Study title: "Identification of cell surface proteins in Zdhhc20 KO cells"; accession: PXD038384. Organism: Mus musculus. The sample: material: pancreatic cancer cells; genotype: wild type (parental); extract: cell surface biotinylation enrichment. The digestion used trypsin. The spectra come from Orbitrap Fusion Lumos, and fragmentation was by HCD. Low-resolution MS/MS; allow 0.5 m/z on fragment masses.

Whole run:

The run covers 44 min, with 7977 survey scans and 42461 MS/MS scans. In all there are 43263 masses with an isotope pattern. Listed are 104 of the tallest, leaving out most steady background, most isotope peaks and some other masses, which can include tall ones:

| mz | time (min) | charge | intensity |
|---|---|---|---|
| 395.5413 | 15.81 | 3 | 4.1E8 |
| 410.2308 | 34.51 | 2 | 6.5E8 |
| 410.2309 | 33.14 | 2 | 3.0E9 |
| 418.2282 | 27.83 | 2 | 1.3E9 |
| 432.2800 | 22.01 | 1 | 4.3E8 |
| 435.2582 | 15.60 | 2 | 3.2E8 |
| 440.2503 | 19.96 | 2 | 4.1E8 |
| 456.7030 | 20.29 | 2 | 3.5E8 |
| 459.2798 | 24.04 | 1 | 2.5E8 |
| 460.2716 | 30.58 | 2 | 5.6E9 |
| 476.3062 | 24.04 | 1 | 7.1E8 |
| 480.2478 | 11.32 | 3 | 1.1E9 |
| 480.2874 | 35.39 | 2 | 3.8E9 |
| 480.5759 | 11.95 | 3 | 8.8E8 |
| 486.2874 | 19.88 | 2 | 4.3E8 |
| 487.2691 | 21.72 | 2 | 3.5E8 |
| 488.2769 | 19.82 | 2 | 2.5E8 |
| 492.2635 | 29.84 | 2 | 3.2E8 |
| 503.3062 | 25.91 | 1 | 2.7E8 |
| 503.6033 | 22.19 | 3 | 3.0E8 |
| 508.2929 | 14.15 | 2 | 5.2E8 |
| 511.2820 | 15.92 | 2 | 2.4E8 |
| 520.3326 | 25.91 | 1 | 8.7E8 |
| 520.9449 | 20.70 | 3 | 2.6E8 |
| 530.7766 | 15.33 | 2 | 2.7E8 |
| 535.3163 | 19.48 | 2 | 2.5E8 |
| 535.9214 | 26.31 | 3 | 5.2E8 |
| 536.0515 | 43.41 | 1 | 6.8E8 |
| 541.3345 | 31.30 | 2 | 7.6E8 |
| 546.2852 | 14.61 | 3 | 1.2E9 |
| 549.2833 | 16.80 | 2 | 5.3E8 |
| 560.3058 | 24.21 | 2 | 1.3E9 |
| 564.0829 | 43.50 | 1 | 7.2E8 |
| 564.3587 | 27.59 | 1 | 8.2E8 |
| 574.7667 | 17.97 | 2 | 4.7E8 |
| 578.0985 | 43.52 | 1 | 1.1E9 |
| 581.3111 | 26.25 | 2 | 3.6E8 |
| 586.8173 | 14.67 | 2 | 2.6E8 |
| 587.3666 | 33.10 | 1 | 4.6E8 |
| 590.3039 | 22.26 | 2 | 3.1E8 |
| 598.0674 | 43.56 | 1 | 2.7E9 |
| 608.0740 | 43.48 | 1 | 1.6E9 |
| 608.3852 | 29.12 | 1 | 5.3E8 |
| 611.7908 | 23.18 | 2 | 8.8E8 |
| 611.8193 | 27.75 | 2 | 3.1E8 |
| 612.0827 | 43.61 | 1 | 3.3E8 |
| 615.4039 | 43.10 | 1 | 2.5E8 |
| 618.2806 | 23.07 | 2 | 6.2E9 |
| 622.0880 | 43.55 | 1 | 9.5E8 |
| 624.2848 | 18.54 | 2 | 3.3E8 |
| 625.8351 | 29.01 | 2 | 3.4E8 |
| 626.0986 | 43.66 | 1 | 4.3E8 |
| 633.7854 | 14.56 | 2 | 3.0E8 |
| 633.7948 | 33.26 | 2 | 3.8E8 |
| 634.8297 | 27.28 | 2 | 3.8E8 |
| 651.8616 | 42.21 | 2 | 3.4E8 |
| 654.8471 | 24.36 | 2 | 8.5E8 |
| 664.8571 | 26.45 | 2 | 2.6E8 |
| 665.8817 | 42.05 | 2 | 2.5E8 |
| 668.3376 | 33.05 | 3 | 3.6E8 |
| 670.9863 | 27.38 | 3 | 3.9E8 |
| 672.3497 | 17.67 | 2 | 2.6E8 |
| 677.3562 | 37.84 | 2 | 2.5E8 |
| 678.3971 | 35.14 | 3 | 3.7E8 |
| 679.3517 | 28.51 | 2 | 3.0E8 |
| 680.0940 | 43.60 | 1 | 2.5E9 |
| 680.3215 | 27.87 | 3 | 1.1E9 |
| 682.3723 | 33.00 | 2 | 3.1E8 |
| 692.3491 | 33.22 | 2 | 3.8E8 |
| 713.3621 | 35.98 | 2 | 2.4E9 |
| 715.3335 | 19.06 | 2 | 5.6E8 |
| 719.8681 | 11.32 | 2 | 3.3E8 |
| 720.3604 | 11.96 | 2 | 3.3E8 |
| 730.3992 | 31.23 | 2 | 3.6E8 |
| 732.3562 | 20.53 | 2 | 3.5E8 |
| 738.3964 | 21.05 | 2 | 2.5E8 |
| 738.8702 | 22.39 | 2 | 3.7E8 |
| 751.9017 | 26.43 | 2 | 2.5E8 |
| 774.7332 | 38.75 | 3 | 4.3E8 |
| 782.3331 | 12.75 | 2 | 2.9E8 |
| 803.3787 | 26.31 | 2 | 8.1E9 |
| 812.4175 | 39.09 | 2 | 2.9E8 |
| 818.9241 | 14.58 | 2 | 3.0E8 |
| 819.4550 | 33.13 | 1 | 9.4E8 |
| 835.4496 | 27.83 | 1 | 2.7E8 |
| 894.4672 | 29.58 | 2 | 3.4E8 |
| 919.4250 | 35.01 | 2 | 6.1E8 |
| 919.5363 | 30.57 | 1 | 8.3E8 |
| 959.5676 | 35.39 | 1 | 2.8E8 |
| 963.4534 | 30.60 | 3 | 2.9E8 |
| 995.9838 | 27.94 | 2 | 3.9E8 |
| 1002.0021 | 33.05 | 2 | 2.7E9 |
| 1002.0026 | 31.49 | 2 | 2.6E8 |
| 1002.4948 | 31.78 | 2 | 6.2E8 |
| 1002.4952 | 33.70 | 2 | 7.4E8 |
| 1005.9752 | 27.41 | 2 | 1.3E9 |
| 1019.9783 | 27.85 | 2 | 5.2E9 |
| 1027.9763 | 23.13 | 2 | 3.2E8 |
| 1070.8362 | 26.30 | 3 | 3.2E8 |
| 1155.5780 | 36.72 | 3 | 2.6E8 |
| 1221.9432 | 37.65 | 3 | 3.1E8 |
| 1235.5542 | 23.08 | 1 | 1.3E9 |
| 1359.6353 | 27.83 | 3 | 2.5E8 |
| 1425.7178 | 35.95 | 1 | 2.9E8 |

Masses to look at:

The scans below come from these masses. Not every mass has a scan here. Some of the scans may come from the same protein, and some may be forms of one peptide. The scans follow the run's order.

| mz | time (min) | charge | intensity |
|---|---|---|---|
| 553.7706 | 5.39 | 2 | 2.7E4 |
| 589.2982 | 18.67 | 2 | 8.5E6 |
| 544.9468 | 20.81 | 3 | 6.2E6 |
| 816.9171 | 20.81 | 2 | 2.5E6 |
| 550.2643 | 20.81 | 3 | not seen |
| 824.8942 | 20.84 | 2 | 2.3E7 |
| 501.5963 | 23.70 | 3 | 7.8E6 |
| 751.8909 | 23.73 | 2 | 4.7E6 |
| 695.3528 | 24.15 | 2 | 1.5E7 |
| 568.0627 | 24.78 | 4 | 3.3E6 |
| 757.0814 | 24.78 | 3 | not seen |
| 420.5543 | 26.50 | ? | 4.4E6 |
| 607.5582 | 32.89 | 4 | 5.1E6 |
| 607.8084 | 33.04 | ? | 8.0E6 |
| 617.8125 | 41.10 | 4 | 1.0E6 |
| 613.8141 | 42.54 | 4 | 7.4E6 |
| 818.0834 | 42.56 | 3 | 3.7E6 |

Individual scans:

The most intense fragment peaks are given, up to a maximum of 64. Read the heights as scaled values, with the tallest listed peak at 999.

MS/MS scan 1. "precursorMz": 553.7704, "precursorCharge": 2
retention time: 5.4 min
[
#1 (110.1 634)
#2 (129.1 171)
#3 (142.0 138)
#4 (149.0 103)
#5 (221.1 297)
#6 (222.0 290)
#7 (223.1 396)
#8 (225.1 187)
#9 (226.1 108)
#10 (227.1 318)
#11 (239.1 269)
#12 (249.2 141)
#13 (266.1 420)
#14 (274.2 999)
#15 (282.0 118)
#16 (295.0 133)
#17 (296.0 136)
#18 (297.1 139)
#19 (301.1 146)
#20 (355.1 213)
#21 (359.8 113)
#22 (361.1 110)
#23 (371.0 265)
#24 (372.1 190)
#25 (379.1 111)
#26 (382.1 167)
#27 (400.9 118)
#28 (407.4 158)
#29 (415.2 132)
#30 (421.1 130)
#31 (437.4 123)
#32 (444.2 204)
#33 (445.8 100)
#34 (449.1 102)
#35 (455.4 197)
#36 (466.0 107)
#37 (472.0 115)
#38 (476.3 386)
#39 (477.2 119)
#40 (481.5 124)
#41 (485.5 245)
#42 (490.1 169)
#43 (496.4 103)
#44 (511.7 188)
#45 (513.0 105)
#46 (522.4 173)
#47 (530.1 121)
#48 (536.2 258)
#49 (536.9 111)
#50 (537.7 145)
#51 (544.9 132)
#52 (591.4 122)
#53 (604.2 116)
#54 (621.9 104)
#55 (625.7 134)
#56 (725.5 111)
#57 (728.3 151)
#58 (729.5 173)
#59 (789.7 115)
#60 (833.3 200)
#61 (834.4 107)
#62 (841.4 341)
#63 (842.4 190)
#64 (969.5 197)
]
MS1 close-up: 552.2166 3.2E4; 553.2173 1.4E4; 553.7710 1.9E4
Assignments: y2 = 274.2, b2 = 266.1, y4 = 476.3, y7 = 841.4, y8^2+ = 485.5, b7 = 833.3, y8 = 969.5, y7 M+1 = 842.4, y6 = 728.3, precursor-H2O^2+ = 544.9, y5 = 591.4, y4 M+1 = 477.2, b3 = 379.1, b7 M+1 = 834.4
Likeliest peptide: HQIHDSDVR
Probability correct: 99%
Protein: Plexin-A1 (Plxna1, P70206)

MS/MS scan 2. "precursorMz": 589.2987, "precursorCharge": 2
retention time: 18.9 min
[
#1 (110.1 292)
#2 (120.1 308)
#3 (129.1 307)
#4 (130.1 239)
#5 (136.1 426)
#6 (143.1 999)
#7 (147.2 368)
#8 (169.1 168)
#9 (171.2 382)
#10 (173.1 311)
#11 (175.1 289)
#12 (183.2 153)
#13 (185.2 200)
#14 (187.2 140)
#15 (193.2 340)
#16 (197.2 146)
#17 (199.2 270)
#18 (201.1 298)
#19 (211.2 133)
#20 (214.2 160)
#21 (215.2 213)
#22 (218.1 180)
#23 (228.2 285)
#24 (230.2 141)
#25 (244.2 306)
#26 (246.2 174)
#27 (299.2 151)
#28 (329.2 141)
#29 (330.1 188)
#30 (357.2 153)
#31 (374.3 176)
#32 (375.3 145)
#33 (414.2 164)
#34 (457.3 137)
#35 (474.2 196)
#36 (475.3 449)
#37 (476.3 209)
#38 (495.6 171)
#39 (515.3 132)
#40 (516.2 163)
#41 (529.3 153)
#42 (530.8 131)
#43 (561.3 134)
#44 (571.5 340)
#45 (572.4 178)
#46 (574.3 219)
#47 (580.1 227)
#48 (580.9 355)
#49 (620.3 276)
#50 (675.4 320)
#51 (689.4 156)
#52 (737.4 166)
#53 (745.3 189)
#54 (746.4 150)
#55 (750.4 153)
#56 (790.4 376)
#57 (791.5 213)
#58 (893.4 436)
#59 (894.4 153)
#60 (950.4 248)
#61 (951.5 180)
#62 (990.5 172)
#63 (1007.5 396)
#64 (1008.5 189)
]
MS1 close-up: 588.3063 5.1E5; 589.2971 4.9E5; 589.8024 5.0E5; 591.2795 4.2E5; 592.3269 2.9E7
Assignments: a2 = 143.1, y4 = 475.3, y8 = 893.4, y9 = 1007.5, b2 = 171.2, y7 = 790.4, y1 = 147.2, y6 = 675.4, y1-H2O = 129.1, y2-H2O = 228.2, y5 = 574.3, y7 M+1 = 791.5, y9 M+1 = 1008.5, y3 = 374.3, y2 = 246.2, y9-NH3 = 990.5, y3-NH3 = 357.2, y8 M+1 = 894.4, y4-H2O = 457.3
Likeliest peptide: GLNCDTVTQVK
Probability correct: 99%
Protein: Plexin-A1 (Plxna1, P70206)

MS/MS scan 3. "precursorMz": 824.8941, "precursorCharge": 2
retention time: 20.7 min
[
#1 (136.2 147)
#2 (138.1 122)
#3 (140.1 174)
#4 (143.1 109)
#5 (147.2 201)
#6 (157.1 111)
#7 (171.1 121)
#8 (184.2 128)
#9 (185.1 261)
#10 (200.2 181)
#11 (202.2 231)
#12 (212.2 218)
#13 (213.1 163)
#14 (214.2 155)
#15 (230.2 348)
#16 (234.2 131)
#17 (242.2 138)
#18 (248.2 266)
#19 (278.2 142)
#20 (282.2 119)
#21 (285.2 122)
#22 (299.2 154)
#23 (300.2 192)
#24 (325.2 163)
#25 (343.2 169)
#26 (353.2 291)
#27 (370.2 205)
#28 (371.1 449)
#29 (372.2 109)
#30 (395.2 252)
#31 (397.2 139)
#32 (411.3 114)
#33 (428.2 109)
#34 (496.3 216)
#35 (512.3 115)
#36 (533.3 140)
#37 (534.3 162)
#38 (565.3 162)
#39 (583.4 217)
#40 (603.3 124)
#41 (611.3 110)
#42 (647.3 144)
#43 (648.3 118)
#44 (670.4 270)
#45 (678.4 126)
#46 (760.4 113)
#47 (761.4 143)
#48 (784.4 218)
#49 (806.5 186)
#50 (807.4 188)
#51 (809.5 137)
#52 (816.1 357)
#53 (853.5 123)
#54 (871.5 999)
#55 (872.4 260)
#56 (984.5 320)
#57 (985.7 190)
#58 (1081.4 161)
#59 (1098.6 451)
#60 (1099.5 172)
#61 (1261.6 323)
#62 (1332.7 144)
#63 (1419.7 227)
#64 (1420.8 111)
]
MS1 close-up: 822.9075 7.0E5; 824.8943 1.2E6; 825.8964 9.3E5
Assignments: y8 = 871.5, y10 = 1098.6, b4-NH3 = 371.1, precursor-H2O^2+ = 816.1, b2 = 230.2, y11 = 1261.6, y9 = 984.5, y6 = 670.4, y2 = 248.2, y8 M+1 = 872.4, y3 = 395.2, a2 = 202.2, y13 = 1419.7, y7 = 784.4, b2-H2O = 212.2, y5 = 583.4, y4 = 496.3, b4-H2O = 370.2, y1 = 147.2, b3-NH3 = 300.2, y9 M+1 = 985.7, y10 M+1 = 1099.5, b5-NH3 = 534.3, y5-H2O = 565.3, b3-H2O = 299.2, imm. Y = 136.2, b6-H2O = 647.3, y12 = 1332.7, b7-NH3 = 761.4, b5-H2O = 533.3, y8-H2O = 853.5, b7-H2O = 760.4, y13 M+1 = 1420.8, b4-NH3 M+1 = 372.2
Likeliest peptide: QTSAYNISNSSTFTK
Probability correct: 99%
Protein: Plexin-A1 (Plxna1, P70206)

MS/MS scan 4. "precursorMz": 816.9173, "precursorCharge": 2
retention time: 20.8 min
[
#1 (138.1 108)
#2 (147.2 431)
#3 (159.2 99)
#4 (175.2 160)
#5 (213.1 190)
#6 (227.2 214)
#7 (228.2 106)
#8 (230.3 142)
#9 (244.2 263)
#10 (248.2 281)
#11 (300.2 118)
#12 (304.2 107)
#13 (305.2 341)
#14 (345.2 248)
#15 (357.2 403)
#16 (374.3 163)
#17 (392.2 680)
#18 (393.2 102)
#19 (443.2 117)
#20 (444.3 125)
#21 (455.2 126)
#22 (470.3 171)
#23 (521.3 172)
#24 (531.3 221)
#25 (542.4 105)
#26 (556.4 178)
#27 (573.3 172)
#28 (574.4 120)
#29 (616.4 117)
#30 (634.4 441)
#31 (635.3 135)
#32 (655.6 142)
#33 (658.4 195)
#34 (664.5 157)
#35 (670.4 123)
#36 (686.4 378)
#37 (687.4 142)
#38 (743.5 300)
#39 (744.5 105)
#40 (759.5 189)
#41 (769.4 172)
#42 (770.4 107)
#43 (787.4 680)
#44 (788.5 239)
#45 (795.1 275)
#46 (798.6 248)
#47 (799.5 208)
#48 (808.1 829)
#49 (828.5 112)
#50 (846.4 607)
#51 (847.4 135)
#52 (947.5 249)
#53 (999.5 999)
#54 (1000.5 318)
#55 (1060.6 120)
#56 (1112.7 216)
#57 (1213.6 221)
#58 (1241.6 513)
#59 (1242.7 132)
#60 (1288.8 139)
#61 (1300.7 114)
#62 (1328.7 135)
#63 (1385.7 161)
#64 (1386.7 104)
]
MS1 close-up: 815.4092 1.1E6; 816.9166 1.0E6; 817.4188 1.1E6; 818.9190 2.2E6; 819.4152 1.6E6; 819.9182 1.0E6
Assignments: b9 = 999.5, precursor-H2O^2+ = 808.1, y4 = 392.2, b7 = 787.4, y8 = 846.4, b11 = 1241.6, y6 = 634.4, y1 = 147.2, b6 = 686.4, y3 = 305.2, b9 M+1 = 1000.5, y2 = 248.2, b2 = 244.2, y9 = 947.5, b3 = 345.2, b7 M+1 = 788.5, a11 = 1213.6, b10 = 1112.7, b2-NH3 = 227.2, a6 = 658.4, a7 = 759.5, b5 = 573.3, y5 = 521.3, b7-H2O = 769.4, y4-H2O = 374.3, b13 = 1385.7, b6 M+1 = 687.4, y2-H2O = 230.3, y12 = 1288.8, y6 M+1 = 635.3, b12 = 1328.7, y8 M+1 = 847.4, b11 M+1 = 1242.7, y10 = 1060.6, y6-H2O = 616.4, a12 = 1300.7, b13 M+1 = 1386.7, y4 M+1 = 393.2
Likeliest peptide: SRTPMITPDLESGTK
Probability correct: 99%
Protein: Plexin-A1 (Plxna1, P70206)

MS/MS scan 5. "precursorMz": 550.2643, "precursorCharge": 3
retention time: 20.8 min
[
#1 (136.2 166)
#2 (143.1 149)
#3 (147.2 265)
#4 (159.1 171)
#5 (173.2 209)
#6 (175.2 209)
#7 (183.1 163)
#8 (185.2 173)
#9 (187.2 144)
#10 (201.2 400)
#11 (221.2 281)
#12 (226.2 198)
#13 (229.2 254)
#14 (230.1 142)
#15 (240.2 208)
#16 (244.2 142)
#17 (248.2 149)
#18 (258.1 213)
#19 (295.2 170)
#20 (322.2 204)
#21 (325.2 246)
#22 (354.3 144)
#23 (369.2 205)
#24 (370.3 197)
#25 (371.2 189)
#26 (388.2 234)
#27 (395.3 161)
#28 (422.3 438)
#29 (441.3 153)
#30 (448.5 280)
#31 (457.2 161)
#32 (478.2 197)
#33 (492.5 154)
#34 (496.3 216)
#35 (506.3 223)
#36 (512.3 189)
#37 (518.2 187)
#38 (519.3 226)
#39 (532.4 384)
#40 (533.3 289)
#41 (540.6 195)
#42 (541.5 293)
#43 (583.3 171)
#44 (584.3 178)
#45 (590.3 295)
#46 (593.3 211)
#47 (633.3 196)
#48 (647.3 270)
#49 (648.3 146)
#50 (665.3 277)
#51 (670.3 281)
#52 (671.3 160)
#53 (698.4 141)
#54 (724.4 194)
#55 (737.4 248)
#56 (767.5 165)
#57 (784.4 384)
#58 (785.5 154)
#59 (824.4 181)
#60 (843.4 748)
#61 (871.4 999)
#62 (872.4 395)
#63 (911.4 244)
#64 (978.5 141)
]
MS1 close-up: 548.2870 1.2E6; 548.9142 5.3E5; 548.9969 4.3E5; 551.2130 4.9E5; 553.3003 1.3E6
Same neutral mass as scan 3, at another charge and at about the same time. The peaks in common include that scan's y1, y2, y3, y4, y5, y6, y7 and y8.
Assignments: y8 = 871.4, y8 M+1 = 872.4, y7 = 784.4, y6 = 670.3, b6 = 665.3, b6-H2O = 647.3, y1 = 147.2, b4 = 388.2, y4 = 496.3, y5 = 583.3, imm. Y = 136.2, y3 = 395.3, y6 M+1 = 671.3, y7 M+1 = 785.5, y2 = 248.2
Likeliest peptide: QTSAYNISNSSTFTK
Probability correct: 99%
Protein: Plexin-A1 (Plxna1, P70206)

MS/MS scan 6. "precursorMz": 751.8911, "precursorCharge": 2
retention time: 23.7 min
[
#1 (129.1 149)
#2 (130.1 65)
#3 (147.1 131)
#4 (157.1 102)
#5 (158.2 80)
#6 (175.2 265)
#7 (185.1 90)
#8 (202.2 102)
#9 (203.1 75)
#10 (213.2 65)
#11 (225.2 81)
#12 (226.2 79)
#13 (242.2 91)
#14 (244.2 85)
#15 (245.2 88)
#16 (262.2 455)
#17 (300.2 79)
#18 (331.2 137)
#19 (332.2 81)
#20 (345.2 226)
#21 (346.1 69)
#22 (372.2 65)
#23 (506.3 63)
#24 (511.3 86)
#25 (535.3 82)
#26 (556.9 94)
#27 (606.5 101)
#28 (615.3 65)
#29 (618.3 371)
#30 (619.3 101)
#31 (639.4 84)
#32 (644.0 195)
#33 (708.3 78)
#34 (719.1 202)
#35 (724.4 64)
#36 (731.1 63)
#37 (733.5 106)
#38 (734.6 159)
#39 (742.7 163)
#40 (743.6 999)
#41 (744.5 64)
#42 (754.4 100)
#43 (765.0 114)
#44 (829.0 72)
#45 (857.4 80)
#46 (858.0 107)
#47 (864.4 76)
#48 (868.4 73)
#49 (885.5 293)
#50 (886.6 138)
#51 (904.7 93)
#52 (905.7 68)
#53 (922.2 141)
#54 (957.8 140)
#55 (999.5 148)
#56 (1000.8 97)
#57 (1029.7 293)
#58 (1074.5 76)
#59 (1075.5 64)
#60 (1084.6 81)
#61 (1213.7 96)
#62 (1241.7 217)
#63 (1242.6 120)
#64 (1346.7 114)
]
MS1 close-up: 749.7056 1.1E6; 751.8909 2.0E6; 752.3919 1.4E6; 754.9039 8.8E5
Assignments: y2 = 262.2, y5 = 618.3, b7 = 885.5, y1 = 175.2, b10 = 1241.7, precursor-H2O^2+ = 742.7, a1 = 129.1, b8 = 999.5, b7 M+1 = 886.6, b10 M+1 = 1242.6, y11 = 1346.7, y6 = 733.5, y1-H2O = 157.1, y5 M+1 = 619.3, a10 = 1213.7, b9^2+ = 556.9, a2 = 242.2, y2-NH3 = 245.2, b4 = 511.3, y2-H2O = 244.2, b5 = 639.4, a9 = 1084.6, y7 = 864.4, b7-NH3 = 868.4
Likeliest peptide: RLQLQMDNLESR
Probability correct: 99%
Protein: Plexin-A1 (Plxna1, P70206) (or a close relative)

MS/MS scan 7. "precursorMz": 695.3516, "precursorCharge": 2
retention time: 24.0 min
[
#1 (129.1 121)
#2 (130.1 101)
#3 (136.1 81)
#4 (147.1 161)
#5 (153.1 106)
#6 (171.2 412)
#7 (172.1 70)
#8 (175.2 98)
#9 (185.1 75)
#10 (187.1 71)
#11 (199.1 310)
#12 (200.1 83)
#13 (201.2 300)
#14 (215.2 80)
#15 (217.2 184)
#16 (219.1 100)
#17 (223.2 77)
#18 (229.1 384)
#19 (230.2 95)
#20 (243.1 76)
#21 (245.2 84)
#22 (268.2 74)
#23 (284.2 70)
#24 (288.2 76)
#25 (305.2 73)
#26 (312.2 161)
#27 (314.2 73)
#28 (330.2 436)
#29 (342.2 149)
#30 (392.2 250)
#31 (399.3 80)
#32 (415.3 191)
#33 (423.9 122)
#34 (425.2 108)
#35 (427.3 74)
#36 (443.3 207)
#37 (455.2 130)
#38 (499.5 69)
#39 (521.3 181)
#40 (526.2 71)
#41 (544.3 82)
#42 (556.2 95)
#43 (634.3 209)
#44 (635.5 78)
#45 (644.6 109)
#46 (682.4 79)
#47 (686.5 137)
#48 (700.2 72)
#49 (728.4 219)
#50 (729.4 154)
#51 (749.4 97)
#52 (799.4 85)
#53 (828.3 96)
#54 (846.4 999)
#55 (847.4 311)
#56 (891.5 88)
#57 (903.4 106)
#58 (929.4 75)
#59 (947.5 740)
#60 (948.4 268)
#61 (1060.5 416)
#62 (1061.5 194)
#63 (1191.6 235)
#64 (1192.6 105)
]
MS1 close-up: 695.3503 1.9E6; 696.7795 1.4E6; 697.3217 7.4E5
Compared with scan 4, this peptide measures about 243.13 Da lighter. Shared peaks include scan 4's y1, y3, y4, y5, y6, y8, y9 and y10. Moved by the same mass: that scan's b5 to 330.2 (b3 here), b6 to 443.3 (b4 here), b7 to 544.3 (b5 here).
Assignments: y8 = 846.4, y9 = 947.5, b3 = 330.2, y10 = 1060.5, a2 = 171.2, y8 M+1 = 847.4, b2 = 199.1, y9 M+1 = 948.4, y4 = 392.2, y11 = 1191.6, a7 = 728.4, y6 = 634.3, b4 = 443.3, y10 M+1 = 1061.5, a4 = 415.3, y5 = 521.3, b3-H2O = 312.2, y1 = 147.1, precursor-H2O^2+ = 686.5, y8^2+ = 423.9, y1-H2O = 129.1, b4-H2O = 425.2, y11 M+1 = 1192.6, y7 = 749.4, b5 = 544.3, y6 M+1 = 635.5, y3-NH3 = 288.2, y9-H2O = 929.4, y3 = 305.2, b5-H2O = 526.2
Likeliest peptide: TPMITPDLESGTK
Probability correct: 99%
Protein: Plexin-A1 (Plxna1, P70206)

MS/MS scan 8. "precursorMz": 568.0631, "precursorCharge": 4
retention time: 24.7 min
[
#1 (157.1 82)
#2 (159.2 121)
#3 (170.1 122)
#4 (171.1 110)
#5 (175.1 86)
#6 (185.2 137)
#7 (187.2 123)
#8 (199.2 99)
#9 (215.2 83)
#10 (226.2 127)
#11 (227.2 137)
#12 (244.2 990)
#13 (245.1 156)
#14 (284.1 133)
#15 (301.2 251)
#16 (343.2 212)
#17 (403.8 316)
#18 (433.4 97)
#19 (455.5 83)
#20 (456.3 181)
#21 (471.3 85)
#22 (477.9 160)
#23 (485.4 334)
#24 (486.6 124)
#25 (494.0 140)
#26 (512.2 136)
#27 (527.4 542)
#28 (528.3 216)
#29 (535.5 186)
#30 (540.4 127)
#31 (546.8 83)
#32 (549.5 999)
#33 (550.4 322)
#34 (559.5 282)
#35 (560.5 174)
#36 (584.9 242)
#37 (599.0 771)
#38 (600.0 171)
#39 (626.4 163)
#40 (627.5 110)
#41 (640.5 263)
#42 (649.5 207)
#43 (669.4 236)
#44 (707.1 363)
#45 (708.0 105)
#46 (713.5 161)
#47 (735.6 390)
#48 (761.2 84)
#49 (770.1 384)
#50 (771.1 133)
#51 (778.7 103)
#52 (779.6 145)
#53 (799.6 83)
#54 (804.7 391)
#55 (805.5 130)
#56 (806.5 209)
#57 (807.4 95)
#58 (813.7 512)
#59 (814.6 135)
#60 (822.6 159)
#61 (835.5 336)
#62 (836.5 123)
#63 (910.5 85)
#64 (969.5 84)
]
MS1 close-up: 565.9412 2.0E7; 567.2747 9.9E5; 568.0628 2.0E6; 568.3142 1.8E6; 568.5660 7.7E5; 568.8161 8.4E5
Assignments: b9^2+ = 549.5, y2 = 244.2, b10^2+ = 599.0, y5 = 527.4, b13^2+ = 735.6, b14-H2O^2+ = 770.1, b12^2+ = 707.1, b8^2+ or b4 = 485.4, b7^2+ = 403.8, b11-H2O^2+ = 640.5, b6 = 669.4, y5 M+1 = 528.3, y3 = 343.2, b7 = 806.5, b11^2+ = 649.5, y4 = 456.3, y6 = 626.4, y7 = 713.5, b15^2+ = 822.6, y2-H2O = 226.2, b7 M+1 = 807.4, b8 = 969.5
Likeliest peptide: RLNTLAHYQVTDGSSVALVPK
Probability correct: 99%
Protein: Plexin-A1 (Plxna1, P70206)

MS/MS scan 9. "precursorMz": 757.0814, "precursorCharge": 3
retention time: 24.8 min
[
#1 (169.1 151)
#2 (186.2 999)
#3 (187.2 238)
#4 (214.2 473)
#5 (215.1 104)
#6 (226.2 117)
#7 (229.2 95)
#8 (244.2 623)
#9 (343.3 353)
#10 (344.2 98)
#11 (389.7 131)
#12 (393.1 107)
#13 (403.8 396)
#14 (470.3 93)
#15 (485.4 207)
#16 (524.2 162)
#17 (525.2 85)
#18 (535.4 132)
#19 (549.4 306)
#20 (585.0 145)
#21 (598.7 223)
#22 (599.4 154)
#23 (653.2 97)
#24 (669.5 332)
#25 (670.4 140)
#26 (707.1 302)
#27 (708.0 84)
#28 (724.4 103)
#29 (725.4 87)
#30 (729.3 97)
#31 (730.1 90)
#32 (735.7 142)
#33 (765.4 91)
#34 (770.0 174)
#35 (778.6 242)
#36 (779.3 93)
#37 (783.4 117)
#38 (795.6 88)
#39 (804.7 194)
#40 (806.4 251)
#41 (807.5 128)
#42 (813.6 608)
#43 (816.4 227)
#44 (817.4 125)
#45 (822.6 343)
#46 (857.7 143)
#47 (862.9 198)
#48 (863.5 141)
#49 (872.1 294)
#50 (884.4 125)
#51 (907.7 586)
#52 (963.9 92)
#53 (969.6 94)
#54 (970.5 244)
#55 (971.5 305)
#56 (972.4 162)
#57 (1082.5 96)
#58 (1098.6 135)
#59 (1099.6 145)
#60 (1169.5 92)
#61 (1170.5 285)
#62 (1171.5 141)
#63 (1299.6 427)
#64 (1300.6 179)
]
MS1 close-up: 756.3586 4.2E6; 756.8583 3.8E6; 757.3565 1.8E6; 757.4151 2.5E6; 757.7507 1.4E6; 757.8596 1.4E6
The same neutral mass as scan 8, in a different charge state and at about the same time. The peaks in common include scan 8's b7^2+, b8, b9^2+, b12^2+, b13^2+, b15^2+, y2 and y3.
Assignments: y2 = 244.2, b15-H2O^2+ = 813.6, b17^2+ = 907.7, b7^2+ = 403.8, y3 = 343.3, b15^2+ = 822.6, b6 = 669.5, b9^2+ = 549.4, b12^2+ = 707.1, b16^2+ = 872.1, b7 = 806.4, b4 = 485.4, b14-H2O^2+ = 770.0, b13^2+ = 735.7, b6 M+1 = 670.4, b7 M+1 = 807.5, y2-H2O = 226.2, b8 = 969.6, b18^2+ = 963.9
Likeliest peptide: RLNTLAHYQVTDGSSVALVPK
Probability correct: 99%
Protein: Plexin-A1 (Plxna1, P70206)

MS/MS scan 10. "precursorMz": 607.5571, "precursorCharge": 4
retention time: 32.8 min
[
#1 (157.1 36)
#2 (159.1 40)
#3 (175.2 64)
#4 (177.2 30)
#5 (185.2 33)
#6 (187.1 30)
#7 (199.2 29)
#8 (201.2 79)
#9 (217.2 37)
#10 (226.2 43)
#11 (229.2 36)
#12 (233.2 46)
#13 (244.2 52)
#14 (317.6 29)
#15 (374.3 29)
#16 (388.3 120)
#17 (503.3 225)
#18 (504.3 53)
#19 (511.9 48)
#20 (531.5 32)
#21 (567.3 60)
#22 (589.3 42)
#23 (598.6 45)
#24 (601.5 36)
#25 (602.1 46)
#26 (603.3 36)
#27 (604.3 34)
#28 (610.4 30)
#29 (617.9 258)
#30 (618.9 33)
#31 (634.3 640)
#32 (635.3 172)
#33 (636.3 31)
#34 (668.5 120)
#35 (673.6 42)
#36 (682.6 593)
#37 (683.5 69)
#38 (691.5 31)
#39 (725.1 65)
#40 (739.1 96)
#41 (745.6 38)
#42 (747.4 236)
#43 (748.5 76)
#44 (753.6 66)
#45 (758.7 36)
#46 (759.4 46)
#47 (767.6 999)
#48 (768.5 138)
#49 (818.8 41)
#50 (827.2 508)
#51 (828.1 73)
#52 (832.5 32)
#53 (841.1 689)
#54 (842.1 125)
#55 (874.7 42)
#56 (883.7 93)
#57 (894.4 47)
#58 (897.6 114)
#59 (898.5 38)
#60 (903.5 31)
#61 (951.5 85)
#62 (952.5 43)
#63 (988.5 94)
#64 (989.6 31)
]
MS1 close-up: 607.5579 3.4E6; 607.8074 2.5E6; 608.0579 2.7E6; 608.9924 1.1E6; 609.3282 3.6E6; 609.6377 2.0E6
Assignments: b14^2+ = 767.6, b15^2+ = 841.1, y5 = 634.3, b12^2+ = 682.6, b11^2+ = 617.9, y6 = 747.4, y4 = 503.3, y5 M+1 = 635.3, y3 = 388.3, b16^2+ = 897.6, b13^2+ = 739.1, y8 = 951.5, y6 M+1 = 748.5, y1 = 175.2, b5 = 567.3, y4 M+1 = 504.3, b2 = 244.2, y7 = 894.4, b2-H2O = 226.2, y8 M+1 = 952.5, y1-H2O = 157.1
Likeliest peptide: RSPPELGERPDEIGFIMDNVR
Probability correct: 99%
Protein: Plexin-A1 (Plxna1, P70206)

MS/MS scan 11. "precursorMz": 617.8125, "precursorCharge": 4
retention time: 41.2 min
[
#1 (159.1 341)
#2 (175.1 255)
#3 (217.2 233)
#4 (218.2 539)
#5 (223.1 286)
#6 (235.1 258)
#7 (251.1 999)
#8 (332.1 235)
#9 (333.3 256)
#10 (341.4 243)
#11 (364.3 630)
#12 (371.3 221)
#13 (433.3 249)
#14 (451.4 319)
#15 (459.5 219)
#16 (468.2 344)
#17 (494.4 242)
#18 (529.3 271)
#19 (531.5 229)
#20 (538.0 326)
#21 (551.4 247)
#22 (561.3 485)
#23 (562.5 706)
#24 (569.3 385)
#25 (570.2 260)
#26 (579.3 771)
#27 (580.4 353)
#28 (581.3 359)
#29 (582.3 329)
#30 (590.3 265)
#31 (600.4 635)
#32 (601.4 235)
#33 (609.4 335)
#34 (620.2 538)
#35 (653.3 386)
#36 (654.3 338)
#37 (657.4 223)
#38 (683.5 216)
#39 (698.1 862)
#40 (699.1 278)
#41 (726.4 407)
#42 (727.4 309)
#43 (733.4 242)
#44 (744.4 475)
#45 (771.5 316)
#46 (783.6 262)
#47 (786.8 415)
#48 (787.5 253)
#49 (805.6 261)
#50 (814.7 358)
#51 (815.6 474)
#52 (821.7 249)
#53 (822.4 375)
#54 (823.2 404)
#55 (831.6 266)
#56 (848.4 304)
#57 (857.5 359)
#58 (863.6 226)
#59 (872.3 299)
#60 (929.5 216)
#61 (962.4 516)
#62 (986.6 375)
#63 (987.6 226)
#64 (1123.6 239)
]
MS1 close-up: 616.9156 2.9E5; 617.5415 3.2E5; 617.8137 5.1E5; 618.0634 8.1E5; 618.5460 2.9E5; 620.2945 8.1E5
Assignments: b2 = 251.1, y12^2+ = 698.1, b5 = 579.3, b3 = 364.3, y2 = 218.2, y6 = 744.4, b6 = 726.4, b7-H2O = 822.4, y8 = 986.6, y5 = 581.3, y7 = 857.5, b5 M+1 = 580.4, b9^2+ or b14^3+ = 538.0, y13^2+ = 771.5, y15^2+ = 872.3, a2 = 223.1, b4-H2O = 433.3, y4 = 494.4, y9 = 1123.6, y8 M+1 = 987.6
Likeliest peptide: LHLSQFNSM[+15.9949]SALHEIYSYIAK
Probability correct: 99%
Protein: Plexin-A1 (Plxna1, P70206)

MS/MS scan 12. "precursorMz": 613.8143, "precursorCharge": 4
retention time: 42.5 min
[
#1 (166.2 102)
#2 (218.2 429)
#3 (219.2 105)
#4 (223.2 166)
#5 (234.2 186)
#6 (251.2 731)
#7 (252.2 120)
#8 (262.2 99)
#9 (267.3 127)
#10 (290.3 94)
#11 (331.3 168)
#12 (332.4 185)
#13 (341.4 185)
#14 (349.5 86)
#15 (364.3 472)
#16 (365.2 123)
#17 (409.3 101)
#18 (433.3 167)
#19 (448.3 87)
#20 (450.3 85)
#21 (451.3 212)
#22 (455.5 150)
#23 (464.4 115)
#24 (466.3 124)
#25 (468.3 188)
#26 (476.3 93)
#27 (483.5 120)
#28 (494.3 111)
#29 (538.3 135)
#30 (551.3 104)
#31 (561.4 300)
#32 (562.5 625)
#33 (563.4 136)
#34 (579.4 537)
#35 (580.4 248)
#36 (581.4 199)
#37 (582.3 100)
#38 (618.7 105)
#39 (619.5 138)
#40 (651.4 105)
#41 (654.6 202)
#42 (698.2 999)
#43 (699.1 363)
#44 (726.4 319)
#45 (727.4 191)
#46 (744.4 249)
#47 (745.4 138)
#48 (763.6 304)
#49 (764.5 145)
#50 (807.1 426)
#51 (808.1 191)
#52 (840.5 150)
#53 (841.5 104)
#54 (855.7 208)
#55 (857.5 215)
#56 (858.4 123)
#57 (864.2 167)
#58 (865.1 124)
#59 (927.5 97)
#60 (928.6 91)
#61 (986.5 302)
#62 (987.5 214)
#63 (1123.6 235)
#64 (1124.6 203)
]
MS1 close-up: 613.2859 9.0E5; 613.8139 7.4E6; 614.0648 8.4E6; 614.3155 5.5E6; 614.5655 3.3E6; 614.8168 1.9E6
Compared with scan 11, the neutral mass is about 15.99 Da lighter. The peaks in common include scan 11's y2, y4, y5, y6, y7, y8, y9 and y12^2+. Shifted by that mass, divided by the ion's charge: scan 11's y13^2+ to 763.6, y15^2+ to 864.2.
Assignments: y12^2+ = 698.2, b2 = 251.2, y9^2+ = 562.5, b5 = 579.4, b3 = 364.3, y2 = 218.2, y14^2+ = 807.1, b6 = 726.4, y13^2+ = 763.6, y8 = 986.5, b5-H2O = 561.4, y6 = 744.4, b5 M+1 = 580.4, y9 = 1123.6, y7 = 857.5, y8 M+1 = 987.5, b4 = 451.3, y9 M+1 = 1124.6, y11^2+ = 654.6, y5 = 581.4, y3 = 331.3, y15^2+ = 864.2, a2 = 223.2, b7 = 840.5, y6 M+1 = 745.4, y7 M+1 = 858.4, b3 M+1 = 365.2, b8^2+ = 464.4, y4 = 494.3, b7 M+1 = 841.5, a5 = 551.3, y3^2+ = 166.2, y5 M+1 = 582.3, b8 = 927.5, b5^2+ = 290.3, y4-H2O = 476.3
Likeliest peptide: LHLSQFNSMSALHEIYSYIAK
Probability correct: 99%
Protein: Plexin-A1 (Plxna1, P70206)

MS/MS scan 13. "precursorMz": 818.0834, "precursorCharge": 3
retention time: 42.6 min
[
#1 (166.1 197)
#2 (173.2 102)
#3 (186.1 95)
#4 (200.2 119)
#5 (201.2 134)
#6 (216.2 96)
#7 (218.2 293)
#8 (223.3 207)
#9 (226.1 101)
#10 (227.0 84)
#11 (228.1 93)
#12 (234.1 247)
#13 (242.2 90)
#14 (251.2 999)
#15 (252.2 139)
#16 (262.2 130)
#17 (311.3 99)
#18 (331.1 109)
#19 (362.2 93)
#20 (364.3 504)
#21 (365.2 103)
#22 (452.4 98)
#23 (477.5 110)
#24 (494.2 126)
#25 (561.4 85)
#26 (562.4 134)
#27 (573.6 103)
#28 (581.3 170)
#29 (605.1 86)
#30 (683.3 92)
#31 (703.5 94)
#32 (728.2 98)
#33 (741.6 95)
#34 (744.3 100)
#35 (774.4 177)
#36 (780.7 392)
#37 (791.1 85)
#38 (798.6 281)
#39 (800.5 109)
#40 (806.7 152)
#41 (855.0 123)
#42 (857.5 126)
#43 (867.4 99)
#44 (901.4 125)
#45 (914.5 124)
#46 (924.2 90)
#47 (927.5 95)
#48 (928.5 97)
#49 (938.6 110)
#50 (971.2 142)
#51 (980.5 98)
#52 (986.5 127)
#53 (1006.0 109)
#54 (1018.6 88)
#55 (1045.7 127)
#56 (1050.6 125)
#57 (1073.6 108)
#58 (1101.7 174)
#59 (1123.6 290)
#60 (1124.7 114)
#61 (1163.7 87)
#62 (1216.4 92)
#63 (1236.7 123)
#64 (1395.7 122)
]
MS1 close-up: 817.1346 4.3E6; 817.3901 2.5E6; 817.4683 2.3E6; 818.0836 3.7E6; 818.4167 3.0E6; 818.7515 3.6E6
The same neutral mass as scan 12, at another charge and at about the same time. Shared peaks include that scan's y3, y3^2+, y4, y5, y6, y7, y8 and y9.
Assignments: b2 = 251.2, b3 = 364.3, y20^3+ = 780.7, y2 = 218.2, y9 = 1123.6, b14^2+ = 798.6, a2 = 223.3, y3^2+ = 166.1, y19^2+ = 1101.7, y5 = 581.3, b17-H2O^2+ = 971.2, y2-NH3 = 201.2, y9^2+ or b5-NH3 = 562.4, y8 = 986.5, y7 = 857.5, y4 = 494.2, b15^2+ or y15-H2O^2+ = 855.0, y10 = 1236.7, y2-H2O = 200.2, y9 M+1 = 1124.7, y3 = 331.1, b10^2+ = 573.6, b3 M+1 = 365.2, b4^2+ = 226.1, y6 = 744.3, b8 = 927.5, b5-H2O = 561.4
Likeliest peptide: LHLSQFNSMSALHEIYSYIAK
Probability correct: 99%
Protein: Plexin-A1 (Plxna1, P70206)

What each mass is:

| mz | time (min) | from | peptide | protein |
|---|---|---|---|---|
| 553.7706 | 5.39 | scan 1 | HQIHDSDVR | Plxna1 |
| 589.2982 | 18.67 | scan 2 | GLNCDTVTQVK | Plxna1 |
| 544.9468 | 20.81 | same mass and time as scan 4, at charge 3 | SRTPMITPDLESGTK | Plxna1 |
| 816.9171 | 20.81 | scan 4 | SRTPMITPDLESGTK | Plxna1 |
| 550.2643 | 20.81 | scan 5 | QTSAYNISNSSTFTK | Plxna1 |
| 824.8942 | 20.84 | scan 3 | QTSAYNISNSSTFTK | Plxna1 |
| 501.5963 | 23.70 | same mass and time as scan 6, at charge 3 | RLQLQMDNLESR | Plxna1 (or a close relative) |
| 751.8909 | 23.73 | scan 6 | RLQLQMDNLESR | Plxna1 (or a close relative) |
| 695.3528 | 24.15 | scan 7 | TPMITPDLESGTK | Plxna1 |
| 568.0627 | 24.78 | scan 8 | RLNTLAHYQVTDGSSVALVPK | Plxna1 |
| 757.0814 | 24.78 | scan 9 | RLNTLAHYQVTDGSSVALVPK | Plxna1 |
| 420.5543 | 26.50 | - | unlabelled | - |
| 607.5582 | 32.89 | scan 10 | RSPPELGERPDEIGFIMDNVR | Plxna1 |
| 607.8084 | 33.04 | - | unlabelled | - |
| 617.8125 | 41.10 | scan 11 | LHLSQFNSM[+15.9949]SALHEIYSYIAK | Plxna1 |
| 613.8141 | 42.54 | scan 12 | LHLSQFNSMSALHEIYSYIAK | Plxna1 |
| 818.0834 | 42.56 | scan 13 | LHLSQFNSMSALHEIYSYIAK | Plxna1 |

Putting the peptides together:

- Scans 1, 2, 3, 4, 5, 6, 7, 8, 9, 10, 11, 12 and 13: 9 peptides of Plexin-A1 (Plxna1, P70206). These scans cover residues 1112-1132, 1278-1289, 1520-1530, 1581-1616, 1636-1650, 1727-1735 and 1839-1859 of its 1894 residues. 1 of the peptides could also come from a close relative.